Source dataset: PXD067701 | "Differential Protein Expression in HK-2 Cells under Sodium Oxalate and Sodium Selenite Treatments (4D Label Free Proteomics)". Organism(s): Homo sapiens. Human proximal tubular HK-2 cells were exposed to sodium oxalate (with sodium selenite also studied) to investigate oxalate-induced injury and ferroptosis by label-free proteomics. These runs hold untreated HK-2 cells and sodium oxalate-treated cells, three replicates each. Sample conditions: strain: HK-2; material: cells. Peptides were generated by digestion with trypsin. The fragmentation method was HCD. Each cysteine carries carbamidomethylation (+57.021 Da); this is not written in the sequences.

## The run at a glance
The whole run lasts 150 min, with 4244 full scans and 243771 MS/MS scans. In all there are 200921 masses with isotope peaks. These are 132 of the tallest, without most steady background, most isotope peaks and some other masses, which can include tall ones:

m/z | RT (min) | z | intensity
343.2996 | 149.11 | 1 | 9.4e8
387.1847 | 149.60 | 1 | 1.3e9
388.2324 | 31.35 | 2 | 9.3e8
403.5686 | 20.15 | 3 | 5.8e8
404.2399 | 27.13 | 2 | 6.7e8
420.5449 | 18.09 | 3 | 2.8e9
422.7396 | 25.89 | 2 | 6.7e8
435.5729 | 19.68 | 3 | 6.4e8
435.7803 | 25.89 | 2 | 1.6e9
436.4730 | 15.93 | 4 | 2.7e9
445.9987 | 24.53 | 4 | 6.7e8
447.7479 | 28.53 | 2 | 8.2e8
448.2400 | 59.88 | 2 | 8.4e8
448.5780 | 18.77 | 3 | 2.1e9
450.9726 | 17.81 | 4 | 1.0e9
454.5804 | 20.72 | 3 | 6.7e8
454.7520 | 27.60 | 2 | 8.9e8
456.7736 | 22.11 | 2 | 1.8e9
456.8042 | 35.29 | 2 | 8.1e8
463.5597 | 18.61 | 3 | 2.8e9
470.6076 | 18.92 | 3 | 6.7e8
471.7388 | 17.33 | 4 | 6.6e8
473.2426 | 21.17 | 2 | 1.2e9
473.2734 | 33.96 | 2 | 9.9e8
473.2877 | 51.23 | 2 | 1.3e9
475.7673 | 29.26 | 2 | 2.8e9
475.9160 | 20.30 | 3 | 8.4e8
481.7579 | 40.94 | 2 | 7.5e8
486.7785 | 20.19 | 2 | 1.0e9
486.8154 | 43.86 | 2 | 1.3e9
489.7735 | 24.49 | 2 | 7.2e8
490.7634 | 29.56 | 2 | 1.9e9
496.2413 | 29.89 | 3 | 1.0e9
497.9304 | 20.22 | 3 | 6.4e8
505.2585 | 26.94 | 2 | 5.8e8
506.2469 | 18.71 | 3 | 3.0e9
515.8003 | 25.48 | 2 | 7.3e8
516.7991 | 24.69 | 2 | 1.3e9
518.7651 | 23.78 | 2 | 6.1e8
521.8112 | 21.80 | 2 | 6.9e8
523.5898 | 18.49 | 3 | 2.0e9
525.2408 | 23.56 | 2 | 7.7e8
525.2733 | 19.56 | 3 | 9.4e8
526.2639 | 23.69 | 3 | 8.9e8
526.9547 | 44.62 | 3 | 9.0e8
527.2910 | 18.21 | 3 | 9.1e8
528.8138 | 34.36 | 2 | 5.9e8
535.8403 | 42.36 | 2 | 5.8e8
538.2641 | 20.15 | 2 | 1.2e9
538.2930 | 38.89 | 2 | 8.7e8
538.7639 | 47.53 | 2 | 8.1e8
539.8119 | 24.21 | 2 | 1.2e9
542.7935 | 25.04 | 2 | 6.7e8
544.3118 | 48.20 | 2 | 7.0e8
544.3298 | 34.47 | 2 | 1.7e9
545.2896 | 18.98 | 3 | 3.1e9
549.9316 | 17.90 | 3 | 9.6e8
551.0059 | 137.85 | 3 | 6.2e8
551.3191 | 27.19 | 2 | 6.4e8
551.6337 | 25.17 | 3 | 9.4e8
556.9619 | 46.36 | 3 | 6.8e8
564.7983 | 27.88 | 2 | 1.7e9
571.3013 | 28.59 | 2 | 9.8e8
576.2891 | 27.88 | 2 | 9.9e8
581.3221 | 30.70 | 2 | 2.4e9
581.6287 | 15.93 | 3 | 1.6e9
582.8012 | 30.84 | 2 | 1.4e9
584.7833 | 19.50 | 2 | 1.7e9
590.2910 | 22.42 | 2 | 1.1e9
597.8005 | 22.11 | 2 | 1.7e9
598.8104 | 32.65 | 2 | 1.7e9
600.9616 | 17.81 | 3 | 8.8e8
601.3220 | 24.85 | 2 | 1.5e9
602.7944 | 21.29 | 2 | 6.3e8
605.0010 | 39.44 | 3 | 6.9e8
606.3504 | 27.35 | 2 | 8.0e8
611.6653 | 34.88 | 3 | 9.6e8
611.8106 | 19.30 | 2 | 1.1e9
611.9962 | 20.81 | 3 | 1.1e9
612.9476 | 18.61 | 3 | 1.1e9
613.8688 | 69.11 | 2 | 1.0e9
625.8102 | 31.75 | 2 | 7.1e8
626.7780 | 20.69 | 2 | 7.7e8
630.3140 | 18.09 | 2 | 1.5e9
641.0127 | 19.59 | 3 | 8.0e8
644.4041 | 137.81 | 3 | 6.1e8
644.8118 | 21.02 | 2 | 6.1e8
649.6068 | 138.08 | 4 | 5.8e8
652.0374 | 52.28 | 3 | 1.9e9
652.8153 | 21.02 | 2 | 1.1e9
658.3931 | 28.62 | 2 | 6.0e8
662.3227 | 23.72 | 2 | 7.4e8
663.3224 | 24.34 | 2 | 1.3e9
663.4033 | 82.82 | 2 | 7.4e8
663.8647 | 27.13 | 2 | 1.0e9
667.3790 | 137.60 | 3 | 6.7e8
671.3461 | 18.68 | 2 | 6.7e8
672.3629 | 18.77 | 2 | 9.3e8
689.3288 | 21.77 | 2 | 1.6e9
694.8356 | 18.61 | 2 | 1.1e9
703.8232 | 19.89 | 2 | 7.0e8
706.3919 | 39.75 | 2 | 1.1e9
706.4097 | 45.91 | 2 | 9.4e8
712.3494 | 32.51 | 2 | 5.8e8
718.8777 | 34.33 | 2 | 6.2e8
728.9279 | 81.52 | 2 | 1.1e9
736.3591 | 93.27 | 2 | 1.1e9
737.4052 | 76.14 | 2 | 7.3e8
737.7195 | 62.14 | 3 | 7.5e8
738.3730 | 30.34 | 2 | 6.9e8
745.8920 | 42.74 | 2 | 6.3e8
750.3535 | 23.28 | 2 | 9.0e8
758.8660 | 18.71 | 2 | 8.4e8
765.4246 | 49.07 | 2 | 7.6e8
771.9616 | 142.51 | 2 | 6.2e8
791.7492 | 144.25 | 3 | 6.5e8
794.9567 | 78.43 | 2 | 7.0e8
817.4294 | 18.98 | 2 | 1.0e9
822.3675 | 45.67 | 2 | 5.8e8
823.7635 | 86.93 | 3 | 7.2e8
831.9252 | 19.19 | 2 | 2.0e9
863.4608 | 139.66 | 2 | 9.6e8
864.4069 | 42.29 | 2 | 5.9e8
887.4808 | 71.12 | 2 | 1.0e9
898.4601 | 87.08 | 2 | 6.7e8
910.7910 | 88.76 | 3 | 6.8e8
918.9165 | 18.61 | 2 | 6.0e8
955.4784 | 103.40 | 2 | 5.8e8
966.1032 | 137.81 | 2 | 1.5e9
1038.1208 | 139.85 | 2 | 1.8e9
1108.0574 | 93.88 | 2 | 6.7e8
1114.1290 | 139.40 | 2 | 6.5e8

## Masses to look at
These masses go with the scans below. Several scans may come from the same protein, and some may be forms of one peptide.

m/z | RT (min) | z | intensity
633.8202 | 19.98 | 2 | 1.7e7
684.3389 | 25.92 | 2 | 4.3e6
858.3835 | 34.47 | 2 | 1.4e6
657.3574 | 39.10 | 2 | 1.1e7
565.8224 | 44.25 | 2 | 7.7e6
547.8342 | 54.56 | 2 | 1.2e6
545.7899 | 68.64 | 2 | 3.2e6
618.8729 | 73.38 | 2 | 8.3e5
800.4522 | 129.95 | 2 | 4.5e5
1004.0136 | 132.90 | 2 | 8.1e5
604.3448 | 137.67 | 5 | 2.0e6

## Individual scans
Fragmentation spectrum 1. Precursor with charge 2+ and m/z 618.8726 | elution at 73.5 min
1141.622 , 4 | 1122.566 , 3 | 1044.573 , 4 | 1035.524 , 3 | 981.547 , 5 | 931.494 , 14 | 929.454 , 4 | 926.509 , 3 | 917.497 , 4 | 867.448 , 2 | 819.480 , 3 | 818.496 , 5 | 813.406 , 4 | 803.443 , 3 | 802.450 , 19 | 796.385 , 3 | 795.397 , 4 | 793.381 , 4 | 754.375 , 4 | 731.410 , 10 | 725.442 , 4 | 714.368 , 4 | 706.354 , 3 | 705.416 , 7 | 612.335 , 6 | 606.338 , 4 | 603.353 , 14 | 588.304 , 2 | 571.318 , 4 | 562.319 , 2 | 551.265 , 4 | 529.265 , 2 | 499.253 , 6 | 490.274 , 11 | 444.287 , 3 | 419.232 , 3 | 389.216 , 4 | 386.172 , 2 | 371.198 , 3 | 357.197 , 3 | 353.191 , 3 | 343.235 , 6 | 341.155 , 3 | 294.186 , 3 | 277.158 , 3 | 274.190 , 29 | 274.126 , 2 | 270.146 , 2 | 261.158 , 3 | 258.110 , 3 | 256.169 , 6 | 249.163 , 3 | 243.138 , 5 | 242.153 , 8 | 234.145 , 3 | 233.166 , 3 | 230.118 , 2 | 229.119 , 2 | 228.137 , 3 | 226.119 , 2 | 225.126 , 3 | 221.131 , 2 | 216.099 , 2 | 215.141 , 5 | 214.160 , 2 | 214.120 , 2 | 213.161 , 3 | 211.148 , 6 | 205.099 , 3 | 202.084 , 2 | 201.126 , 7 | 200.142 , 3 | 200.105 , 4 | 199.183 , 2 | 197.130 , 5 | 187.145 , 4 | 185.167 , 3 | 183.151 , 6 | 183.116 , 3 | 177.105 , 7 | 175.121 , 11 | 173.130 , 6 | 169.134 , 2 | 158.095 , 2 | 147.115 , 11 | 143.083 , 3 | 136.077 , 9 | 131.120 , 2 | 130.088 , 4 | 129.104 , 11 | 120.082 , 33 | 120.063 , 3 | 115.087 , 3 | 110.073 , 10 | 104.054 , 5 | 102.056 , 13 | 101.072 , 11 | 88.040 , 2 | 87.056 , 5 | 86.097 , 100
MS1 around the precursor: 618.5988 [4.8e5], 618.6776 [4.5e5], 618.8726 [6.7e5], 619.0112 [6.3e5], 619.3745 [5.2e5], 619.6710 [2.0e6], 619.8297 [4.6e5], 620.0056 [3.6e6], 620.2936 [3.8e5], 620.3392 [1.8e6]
Possible sequences:
1. AAIYLVTSLASK, probability 80%
Peak annotations: immonium L/I (86.097); a2 (115.087); y1-H2O (129.104); y1-NH3 (130.088); immonium Y (136.077); b2 (143.083); y1 (147.115); y2 (234.145); b3 (256.169); b4 (419.232); y6 (606.338); y7 (705.416); y8 (818.496); y9 (981.547)

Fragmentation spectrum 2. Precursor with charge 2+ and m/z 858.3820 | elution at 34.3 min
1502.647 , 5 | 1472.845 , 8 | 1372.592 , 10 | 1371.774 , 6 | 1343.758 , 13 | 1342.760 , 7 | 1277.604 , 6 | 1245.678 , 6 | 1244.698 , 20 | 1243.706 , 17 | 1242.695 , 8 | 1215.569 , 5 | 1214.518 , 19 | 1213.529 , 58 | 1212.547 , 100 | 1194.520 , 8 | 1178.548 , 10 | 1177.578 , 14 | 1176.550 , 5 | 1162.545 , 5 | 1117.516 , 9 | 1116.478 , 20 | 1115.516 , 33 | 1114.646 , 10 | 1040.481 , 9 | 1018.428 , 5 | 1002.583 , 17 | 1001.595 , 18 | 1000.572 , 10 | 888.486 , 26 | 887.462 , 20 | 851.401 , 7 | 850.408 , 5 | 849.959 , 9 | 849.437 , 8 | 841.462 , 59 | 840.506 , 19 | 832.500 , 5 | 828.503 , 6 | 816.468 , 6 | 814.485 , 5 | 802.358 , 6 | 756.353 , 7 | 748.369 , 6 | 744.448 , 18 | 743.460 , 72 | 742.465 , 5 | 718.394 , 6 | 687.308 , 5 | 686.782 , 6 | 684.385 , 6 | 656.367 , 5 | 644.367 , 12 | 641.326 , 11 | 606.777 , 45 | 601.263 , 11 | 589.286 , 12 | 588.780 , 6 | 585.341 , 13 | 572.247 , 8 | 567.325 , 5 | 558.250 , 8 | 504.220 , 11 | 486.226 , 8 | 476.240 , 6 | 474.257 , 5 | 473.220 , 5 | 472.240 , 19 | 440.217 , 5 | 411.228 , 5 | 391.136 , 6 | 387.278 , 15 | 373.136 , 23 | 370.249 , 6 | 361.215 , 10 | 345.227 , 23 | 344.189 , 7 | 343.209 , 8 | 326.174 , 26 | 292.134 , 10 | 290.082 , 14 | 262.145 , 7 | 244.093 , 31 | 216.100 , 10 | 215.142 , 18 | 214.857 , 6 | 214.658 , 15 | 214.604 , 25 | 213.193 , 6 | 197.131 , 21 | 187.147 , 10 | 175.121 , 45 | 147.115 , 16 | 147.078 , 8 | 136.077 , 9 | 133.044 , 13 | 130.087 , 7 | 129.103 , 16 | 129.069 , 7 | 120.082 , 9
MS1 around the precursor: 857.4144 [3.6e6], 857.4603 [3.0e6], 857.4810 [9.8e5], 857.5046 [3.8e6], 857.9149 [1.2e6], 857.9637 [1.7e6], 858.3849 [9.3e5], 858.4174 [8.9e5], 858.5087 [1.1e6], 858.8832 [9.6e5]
Possible sequences:
1. LTECPPMMDTEYTK, probability 99%
Peak annotations: y1-H2O (129.103); y1-NH3 (130.087); immonium C(cam) (133.044); immonium Y (136.077); y1 (147.115); a2 (187.147); b2-H2O (197.131); b2 (215.142); b3-H2O (326.174); b3 (344.189); internal TEC (391.136); y3 (411.228); b4 (504.220); y9++ (558.250); y10++ (606.777); y5 (641.326); y6 (756.353); y8 (1018.428); y10-H2O (1194.520); y10 (1212.547); y11 (1372.592)

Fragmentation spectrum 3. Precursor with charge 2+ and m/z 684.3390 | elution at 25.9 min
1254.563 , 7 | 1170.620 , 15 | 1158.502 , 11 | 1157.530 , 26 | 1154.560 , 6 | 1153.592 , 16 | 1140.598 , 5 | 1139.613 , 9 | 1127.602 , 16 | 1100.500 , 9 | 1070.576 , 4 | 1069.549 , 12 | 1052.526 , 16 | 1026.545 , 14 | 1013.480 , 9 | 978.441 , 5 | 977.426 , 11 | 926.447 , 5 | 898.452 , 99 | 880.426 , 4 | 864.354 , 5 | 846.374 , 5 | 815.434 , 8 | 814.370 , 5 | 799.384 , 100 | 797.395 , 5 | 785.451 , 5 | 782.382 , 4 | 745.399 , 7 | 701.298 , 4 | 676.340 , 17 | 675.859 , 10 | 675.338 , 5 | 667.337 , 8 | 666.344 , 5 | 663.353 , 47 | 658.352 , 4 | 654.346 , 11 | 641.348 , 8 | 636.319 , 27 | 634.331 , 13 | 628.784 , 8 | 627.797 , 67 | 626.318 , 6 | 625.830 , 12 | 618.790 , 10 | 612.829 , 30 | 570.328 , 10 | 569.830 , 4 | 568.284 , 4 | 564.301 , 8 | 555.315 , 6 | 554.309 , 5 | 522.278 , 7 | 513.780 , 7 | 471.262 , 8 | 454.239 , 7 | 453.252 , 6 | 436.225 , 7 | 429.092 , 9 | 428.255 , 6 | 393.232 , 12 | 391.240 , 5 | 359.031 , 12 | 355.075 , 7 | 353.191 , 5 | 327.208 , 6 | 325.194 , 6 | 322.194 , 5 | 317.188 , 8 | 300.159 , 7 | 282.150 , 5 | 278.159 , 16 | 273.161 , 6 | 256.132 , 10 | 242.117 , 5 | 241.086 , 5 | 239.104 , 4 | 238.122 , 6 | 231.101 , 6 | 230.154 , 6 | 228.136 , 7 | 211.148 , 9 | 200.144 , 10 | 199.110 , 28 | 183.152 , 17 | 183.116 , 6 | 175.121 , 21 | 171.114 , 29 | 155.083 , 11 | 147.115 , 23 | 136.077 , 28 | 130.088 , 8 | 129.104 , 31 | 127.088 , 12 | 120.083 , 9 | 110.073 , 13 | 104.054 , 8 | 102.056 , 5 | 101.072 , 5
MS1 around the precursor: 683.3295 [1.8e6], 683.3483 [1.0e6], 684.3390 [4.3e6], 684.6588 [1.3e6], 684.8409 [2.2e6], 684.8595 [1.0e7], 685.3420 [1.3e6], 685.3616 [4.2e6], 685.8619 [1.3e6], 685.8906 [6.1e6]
Possible sequences:
1. LPGSSENEYIMK, probability 99%
Peak annotations: immonium E (102.056); immonium M (104.054); y1-H2O (129.104); y1-NH3 (130.088); immonium Y (136.077); y1 (147.115); a2 (183.152); b2 (211.148); internal PGS (242.117); y2 (278.159); y3 (391.240); y4 (554.309); y11-H2O++ (618.790); y11++ (627.797); precursor-H2O++ (675.338); y6 (797.395); b8 (814.370); y7 (926.447); b9 (977.426); y8 (1013.480); y9 (1100.500); y10 (1157.530); y11 (1254.563)

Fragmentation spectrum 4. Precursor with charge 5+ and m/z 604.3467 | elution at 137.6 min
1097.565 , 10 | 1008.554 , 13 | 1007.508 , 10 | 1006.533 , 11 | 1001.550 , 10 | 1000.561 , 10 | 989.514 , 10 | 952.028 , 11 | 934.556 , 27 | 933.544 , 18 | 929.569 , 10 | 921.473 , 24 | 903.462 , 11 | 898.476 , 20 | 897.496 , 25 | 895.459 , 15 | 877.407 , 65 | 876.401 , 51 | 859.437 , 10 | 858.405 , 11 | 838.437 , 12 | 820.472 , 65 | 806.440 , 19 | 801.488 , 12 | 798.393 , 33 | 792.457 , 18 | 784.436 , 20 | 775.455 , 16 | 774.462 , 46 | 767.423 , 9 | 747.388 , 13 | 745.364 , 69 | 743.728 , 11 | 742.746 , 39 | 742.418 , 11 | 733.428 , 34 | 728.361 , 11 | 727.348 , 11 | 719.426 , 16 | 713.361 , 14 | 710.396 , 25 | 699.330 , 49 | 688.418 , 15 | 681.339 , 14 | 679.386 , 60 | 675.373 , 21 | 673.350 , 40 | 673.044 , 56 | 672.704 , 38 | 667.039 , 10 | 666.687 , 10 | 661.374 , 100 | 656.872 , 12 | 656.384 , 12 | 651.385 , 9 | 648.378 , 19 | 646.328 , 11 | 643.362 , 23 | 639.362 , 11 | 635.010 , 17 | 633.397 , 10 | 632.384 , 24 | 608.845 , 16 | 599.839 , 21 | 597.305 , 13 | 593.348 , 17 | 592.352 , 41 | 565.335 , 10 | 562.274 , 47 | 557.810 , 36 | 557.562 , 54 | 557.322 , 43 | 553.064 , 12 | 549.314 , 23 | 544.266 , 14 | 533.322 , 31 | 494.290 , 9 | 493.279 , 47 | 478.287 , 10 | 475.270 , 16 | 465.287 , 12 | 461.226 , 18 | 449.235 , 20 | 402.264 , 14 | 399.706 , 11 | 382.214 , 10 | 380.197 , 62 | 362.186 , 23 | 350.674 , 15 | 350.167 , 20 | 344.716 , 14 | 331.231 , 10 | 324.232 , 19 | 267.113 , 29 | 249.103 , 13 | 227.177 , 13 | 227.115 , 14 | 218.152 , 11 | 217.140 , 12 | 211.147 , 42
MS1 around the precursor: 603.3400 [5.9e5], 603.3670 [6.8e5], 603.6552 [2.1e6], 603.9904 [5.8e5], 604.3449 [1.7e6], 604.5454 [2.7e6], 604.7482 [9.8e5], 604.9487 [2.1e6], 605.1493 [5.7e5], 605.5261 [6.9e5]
Possible sequences:
1. EHLLVSIPLLINHLQAESIVVHTYAAH, probability 99%
Peak annotations: y2 (227.115); b2-H2O (249.103); b2 (267.113); internal IPL (324.232); y6++ (350.167); b3-H2O (362.186); b3 (380.197); y7++ (399.706); y8++ (449.235); y4 (461.226); a4 (465.287); b4-H2O (475.270); b4 (493.279); y5-H2O (544.266); y5 (562.274); b5 (592.352); y16+++ (597.305); y17+++ (635.010); a6 (651.385); b6-H2O (661.374); y18+++ (672.704); y18+++ isotope (673.044); b6 (679.386); internal PLLINH (688.418); y6 (699.330); y19+++ (710.396); y13++ (713.361); y20+++ (742.746); b7-H2O (774.462); b7 (792.457); y7 (798.393); y15++ (838.437); y16++ (895.459); b17-H2O++ (952.028); y18++ (1008.554); y10 (1097.565)

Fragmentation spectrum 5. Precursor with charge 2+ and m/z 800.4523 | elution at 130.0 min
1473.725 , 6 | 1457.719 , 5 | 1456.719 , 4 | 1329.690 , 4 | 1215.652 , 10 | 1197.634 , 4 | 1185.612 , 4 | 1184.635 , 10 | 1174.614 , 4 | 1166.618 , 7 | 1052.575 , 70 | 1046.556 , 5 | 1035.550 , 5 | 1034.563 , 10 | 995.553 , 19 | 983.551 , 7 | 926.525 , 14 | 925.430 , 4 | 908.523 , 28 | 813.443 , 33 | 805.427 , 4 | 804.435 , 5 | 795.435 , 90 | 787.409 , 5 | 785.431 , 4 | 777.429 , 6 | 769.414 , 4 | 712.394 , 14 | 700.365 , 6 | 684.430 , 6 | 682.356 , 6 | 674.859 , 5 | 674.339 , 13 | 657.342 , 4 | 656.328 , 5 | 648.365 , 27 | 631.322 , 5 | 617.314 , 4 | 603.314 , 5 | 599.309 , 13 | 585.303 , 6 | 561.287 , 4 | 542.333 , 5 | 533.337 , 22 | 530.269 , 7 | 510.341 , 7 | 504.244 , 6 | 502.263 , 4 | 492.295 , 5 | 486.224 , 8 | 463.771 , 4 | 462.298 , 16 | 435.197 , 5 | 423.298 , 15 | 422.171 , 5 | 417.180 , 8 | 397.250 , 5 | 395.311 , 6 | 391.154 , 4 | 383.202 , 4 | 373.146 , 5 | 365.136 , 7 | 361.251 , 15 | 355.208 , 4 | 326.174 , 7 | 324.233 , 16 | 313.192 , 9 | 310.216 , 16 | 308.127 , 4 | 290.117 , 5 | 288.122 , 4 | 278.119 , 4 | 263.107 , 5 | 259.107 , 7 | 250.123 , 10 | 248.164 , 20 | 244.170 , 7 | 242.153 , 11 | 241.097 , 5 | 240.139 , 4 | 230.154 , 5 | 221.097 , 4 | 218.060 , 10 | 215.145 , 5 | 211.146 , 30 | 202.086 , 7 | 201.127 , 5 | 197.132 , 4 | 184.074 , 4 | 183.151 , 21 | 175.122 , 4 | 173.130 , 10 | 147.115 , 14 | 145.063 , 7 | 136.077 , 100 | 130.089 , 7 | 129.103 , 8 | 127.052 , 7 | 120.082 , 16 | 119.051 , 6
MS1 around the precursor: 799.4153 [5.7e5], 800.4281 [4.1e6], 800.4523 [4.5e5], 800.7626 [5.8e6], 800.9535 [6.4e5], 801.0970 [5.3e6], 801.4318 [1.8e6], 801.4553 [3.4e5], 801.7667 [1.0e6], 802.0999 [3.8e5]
Possible sequences:
1. GALALQEIFDGIQPK, probability 75%
Peak annotations: immonium F (120.082); y1-H2O (129.103); y1-NH3 (130.089); y1 (147.115); b3 (242.153); y2 (244.170); b4 (313.192); y3-NH3 (355.208); y5 (542.333); y7-NH3 (787.409); y7 (804.435); b9-NH3 (926.525); y9 (1046.556); y10 (1174.614)

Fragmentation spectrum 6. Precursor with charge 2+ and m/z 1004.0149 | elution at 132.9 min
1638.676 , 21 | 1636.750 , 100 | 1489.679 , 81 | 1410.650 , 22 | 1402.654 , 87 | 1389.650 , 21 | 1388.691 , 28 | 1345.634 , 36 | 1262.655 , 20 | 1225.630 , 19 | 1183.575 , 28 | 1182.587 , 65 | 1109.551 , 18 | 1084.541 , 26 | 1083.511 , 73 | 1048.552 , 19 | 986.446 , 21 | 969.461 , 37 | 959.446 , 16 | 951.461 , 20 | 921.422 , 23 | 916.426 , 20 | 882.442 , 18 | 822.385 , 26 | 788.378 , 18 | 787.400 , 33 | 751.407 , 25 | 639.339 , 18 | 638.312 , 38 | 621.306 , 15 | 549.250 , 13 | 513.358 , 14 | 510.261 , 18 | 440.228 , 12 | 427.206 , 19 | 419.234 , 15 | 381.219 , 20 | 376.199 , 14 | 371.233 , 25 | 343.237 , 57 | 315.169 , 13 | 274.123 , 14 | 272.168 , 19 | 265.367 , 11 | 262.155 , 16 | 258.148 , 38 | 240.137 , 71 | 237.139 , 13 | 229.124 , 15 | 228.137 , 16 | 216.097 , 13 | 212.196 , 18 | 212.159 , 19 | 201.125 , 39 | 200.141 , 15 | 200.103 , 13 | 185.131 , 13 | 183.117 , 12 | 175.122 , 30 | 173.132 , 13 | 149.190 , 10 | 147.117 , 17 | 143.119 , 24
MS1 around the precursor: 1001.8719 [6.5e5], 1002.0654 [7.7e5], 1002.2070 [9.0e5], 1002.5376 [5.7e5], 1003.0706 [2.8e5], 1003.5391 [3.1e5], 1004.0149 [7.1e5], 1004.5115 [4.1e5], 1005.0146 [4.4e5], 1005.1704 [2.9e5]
Possible sequences:
1. VTGIFSGYVNSMLQEYAK, probability 99%
Peak annotations: y2-H2O (200.141); b2 (201.125); b3-H2O (240.137); b3 (258.148); a4 (343.237); b4 (371.233); y3 (381.219); internal TGIF (419.234); y4 (510.261); y5 (638.312); y6 (751.407); y7 (882.442); y8-H2O (951.461); y8 (969.461); y9 (1083.511); y10 (1182.587); y11 (1345.634); y12 (1402.654); y13 (1489.679); y14 (1636.750)

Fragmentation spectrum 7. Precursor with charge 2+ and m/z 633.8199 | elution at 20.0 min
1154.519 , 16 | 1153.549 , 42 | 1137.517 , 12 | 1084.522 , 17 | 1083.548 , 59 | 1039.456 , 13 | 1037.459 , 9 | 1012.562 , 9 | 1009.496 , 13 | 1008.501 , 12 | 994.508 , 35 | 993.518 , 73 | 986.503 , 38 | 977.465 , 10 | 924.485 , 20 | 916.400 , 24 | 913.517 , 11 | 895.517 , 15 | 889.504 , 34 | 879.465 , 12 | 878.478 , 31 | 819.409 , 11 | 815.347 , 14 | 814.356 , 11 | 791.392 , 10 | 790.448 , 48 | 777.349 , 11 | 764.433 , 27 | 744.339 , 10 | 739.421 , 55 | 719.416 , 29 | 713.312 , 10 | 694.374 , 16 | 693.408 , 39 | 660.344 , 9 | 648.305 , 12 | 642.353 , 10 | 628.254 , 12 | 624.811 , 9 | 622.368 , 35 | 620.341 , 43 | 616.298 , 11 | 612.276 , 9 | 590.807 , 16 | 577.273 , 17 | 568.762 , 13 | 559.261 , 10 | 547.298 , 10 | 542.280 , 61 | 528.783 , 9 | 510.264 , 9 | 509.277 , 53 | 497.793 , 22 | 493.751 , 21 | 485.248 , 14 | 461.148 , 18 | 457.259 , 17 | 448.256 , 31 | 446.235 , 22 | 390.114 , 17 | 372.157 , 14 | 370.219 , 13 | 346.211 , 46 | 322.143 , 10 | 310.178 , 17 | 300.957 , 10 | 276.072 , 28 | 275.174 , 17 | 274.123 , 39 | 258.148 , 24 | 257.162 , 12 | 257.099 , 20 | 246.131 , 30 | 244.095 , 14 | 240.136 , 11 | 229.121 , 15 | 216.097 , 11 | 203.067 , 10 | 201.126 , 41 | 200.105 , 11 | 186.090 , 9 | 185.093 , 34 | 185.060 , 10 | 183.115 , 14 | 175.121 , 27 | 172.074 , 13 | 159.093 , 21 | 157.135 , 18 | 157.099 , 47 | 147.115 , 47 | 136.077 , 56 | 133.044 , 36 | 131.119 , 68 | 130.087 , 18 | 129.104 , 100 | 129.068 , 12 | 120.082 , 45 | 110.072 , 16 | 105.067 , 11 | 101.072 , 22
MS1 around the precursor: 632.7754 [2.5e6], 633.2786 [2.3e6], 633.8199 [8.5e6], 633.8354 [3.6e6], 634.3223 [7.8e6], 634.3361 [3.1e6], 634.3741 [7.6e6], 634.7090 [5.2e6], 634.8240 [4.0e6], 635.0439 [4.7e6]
Possible sequences:
1. ICDNAALYAQK, probability 99%
Peak annotations: immonium Q (101.072); y1-H2O (129.104); y1-NH3 (130.087); immonium C(cam) (133.044); immonium Y (136.077); y1 (147.115); a2 (246.131); y2-H2O (257.162); y2-NH3 (258.148); b2 (274.123); y2 (275.174); y3 (346.211); internal DNAA (372.157); internal CDN (390.114); internal CDNA (461.148); y4 (509.277); y10-NH3++ (568.762); y10++ (577.273); y5 (622.368); precursor-H2O++ (624.811); b6-NH3 (628.254); y6 (693.408); y7 (764.433); y8 (878.478); y9 (993.518); y10 (1153.549)

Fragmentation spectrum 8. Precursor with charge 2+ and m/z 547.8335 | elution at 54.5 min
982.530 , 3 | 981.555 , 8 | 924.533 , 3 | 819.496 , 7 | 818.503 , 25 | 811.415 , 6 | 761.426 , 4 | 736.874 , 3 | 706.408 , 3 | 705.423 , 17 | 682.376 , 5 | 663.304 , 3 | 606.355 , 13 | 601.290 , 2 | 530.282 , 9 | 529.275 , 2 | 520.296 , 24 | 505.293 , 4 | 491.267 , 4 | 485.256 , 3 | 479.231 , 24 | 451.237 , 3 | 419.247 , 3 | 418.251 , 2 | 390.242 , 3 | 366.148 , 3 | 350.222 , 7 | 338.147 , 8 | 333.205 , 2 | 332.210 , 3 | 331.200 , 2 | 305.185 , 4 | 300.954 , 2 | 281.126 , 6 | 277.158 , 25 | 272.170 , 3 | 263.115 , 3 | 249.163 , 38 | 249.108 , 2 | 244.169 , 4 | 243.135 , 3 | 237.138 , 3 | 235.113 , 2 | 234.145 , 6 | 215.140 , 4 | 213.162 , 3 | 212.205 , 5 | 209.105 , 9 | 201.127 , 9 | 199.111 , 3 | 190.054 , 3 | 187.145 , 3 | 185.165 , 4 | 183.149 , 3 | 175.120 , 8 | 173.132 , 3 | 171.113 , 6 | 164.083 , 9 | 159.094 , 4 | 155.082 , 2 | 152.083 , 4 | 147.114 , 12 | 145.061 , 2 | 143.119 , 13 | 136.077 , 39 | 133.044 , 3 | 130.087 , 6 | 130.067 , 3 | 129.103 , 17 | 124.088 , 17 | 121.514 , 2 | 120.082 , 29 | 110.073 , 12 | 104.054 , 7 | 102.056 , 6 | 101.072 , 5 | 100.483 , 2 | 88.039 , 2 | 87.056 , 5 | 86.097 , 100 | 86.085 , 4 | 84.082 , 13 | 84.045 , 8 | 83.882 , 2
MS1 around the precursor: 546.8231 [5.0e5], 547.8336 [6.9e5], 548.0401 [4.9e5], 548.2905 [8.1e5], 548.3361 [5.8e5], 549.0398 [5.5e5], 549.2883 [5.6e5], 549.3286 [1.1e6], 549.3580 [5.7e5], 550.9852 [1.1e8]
Possible sequences:
1. IYLVTSLASK, probability 99%
Peak annotations: immonium K-NH3 (84.082); immonium L/I (86.097); y1-H2O (129.103); y1-NH3 (130.087); immonium Y (136.077); y1 (147.114); internal VT-CO (173.132); internal LV-CO (185.165); internal VT (201.127); internal LV (213.162); y2 (234.145); a2 (249.163); b2 (277.158); y3 (305.185); b3 (390.242); y5 (505.293); y6 (606.355); y7 (705.423); y8 (818.503); y9 (981.555)

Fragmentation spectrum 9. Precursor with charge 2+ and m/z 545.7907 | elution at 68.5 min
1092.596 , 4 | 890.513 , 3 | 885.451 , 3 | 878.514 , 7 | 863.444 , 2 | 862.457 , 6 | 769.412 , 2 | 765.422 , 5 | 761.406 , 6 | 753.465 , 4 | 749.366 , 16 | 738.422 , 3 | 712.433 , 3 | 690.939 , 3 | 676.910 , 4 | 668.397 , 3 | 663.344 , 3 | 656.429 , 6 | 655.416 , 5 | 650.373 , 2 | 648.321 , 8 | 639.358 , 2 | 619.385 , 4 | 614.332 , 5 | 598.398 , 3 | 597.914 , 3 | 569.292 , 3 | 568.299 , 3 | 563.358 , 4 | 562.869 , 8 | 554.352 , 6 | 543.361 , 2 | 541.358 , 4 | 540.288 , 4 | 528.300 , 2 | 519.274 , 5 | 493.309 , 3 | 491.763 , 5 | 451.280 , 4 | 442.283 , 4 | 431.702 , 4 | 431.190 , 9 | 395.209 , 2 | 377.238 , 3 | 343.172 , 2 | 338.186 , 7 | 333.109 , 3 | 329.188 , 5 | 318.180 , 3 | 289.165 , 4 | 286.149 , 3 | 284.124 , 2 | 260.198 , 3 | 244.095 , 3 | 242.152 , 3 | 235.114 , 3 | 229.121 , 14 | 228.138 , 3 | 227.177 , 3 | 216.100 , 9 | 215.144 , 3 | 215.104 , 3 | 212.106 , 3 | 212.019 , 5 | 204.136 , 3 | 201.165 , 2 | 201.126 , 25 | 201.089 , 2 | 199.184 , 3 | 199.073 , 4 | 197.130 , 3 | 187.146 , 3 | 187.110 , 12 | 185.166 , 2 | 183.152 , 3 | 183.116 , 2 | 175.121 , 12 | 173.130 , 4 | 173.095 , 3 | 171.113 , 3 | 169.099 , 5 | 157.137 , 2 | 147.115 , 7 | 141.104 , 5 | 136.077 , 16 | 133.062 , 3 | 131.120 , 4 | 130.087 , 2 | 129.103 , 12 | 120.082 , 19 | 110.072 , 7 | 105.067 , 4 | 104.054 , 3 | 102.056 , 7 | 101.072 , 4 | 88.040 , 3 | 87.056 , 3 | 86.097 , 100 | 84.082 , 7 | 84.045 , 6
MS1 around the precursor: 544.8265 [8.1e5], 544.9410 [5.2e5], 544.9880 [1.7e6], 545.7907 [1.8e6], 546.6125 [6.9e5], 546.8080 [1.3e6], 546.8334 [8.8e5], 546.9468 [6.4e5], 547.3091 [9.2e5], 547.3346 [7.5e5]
Possible sequences:
1. DLLTEMVNR, probability 85%
Peak annotations: immonium E-H2O (84.045); immonium L/I (86.097); immonium N (87.056); a1 (88.040); immonium E (102.056); immonium M (104.054); y1 (175.121); a2 (201.126); b2 (229.121); y2 (289.165); y4 (519.274); y5 (648.321); y6 (749.366); y7 (862.457)

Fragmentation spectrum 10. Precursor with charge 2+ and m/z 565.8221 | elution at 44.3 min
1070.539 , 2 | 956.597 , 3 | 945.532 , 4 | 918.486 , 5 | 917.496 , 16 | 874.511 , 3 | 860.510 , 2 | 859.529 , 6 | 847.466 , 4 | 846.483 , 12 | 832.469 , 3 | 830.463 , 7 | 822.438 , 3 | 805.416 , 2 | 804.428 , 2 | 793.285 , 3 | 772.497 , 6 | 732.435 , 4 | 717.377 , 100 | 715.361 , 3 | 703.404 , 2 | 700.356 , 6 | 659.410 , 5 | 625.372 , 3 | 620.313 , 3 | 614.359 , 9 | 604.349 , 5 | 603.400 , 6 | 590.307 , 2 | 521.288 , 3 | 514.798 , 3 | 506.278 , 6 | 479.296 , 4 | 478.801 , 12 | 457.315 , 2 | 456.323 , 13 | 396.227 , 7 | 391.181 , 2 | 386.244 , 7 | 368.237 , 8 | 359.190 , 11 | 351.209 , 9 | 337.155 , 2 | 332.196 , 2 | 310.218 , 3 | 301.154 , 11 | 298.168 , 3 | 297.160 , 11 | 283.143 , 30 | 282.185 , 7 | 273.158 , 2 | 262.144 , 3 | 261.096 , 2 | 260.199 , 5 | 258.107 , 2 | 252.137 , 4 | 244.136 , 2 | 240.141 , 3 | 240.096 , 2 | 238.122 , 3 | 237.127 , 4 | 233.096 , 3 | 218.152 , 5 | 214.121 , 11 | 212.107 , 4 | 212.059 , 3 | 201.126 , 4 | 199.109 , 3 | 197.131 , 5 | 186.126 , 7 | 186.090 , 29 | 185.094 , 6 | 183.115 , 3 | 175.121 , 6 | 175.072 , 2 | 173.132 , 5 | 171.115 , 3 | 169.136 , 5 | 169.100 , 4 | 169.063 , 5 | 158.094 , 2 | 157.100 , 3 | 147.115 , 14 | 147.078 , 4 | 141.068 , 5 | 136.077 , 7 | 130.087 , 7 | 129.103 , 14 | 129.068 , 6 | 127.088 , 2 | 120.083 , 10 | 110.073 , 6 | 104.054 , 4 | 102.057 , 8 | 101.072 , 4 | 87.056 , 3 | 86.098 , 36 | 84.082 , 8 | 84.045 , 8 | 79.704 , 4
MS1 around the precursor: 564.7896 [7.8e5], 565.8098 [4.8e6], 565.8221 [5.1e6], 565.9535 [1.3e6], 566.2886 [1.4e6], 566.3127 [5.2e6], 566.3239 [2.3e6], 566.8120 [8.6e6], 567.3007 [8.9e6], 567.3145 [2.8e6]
Possible sequences:
1. ANVNEFPVLK, probability 99%
Peak annotations: immonium E-H2O (84.045); immonium K-NH3 (84.082); immonium L/I (86.098); immonium N (87.056); immonium E (102.057); immonium F (120.083); y1-H2O (129.103); y1-NH3 (130.087); y1 (147.115); a2 (158.094); b2-NH3 (169.063); b2 (186.090); y2 (260.199); internal PVL (310.218); y4 (456.323); y9-H2O++ (521.288); y5 (603.400); y6 (732.435); y7 (846.483)

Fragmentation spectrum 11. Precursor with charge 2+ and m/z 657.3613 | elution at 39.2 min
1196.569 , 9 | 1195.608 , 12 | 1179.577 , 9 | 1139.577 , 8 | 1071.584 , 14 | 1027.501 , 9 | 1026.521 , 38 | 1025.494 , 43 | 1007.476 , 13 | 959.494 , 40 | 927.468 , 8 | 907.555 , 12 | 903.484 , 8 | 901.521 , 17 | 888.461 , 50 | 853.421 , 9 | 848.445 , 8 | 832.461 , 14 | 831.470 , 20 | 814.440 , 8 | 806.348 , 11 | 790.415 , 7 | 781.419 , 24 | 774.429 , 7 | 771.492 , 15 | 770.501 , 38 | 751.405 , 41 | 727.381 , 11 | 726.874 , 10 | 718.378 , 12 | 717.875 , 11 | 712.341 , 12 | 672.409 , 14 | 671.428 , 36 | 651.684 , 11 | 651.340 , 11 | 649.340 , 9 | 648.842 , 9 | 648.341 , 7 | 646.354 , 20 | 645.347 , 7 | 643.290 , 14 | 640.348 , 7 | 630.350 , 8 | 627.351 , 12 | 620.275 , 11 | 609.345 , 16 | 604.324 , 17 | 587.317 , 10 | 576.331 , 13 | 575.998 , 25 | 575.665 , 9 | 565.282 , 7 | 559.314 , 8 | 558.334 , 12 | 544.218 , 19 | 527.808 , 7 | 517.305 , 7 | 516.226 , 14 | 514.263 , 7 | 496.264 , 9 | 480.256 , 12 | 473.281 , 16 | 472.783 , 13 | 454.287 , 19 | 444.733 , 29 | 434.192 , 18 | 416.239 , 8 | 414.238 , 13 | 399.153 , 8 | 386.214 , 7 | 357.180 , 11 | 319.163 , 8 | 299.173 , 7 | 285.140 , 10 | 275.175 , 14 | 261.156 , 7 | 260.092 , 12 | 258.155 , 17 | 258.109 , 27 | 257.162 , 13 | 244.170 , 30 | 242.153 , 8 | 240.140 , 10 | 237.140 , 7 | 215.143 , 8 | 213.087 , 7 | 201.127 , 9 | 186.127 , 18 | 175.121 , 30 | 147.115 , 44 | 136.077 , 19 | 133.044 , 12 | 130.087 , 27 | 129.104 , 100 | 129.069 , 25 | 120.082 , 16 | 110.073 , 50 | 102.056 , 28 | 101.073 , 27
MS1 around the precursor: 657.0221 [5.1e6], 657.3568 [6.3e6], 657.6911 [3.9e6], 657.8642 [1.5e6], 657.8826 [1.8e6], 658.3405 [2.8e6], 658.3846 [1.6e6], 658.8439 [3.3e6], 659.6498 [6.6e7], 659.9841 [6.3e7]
Possible sequences:
1. SGDFHVINGVLR, probability 85%
Peak annotations: immonium H (110.073); immonium F (120.082); y1 (175.121); b3 (260.092); y8++ (454.287); a5 (516.226); y9++ (527.808); b5 (544.218); y5 (558.334); y10-H2O++ (576.331); b6 (643.290); precursor-H2O++ (648.341); precursor-NH3++ (648.842); precursor-NH3++ isotope (649.340); y6 (671.428); y7 (770.501); y8 (907.555); b10 (1026.521); b11 (1139.577)

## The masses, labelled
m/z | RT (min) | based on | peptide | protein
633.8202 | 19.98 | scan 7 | ICDNAALYAQK | CSE1L
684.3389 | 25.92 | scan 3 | LPGSSENEYIMK | CSE1L
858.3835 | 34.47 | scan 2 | LTECPPMMDTEYTK | CSE1L
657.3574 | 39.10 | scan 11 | SGDFHVINGVLR | CSE1L
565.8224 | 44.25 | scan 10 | ANVNEFPVLK | CSE1L
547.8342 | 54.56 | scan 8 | IYLVTSLASK | CSE1L
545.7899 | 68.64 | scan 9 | DLLTEMVNR | CSE1L
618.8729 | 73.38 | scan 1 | AAIYLVTSLASK (uncertain) | CSE1L, if the peptide is right
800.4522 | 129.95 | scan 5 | GALALQEIFDGIQPK (uncertain) | CSE1L, if the peptide is right
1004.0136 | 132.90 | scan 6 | VTGIFSGYVNSMLQEYAK | CSE1L
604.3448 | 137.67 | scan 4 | EHLLVSIPLLINHLQAESIVVHTYAAH | CSE1L

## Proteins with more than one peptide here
- Scans 2, 3, 4, 6, 7, 8, 9, 10 and 11: 9 peptides of Exportin-2 (CSE1L, P55060). These scans cover residues 129-137, 140-151, 271-281, 401-418, 431-440, 472-481, 498-524, 563-574 and 850-863 of its 971 residues. Scans 1 and 5 may belong here too.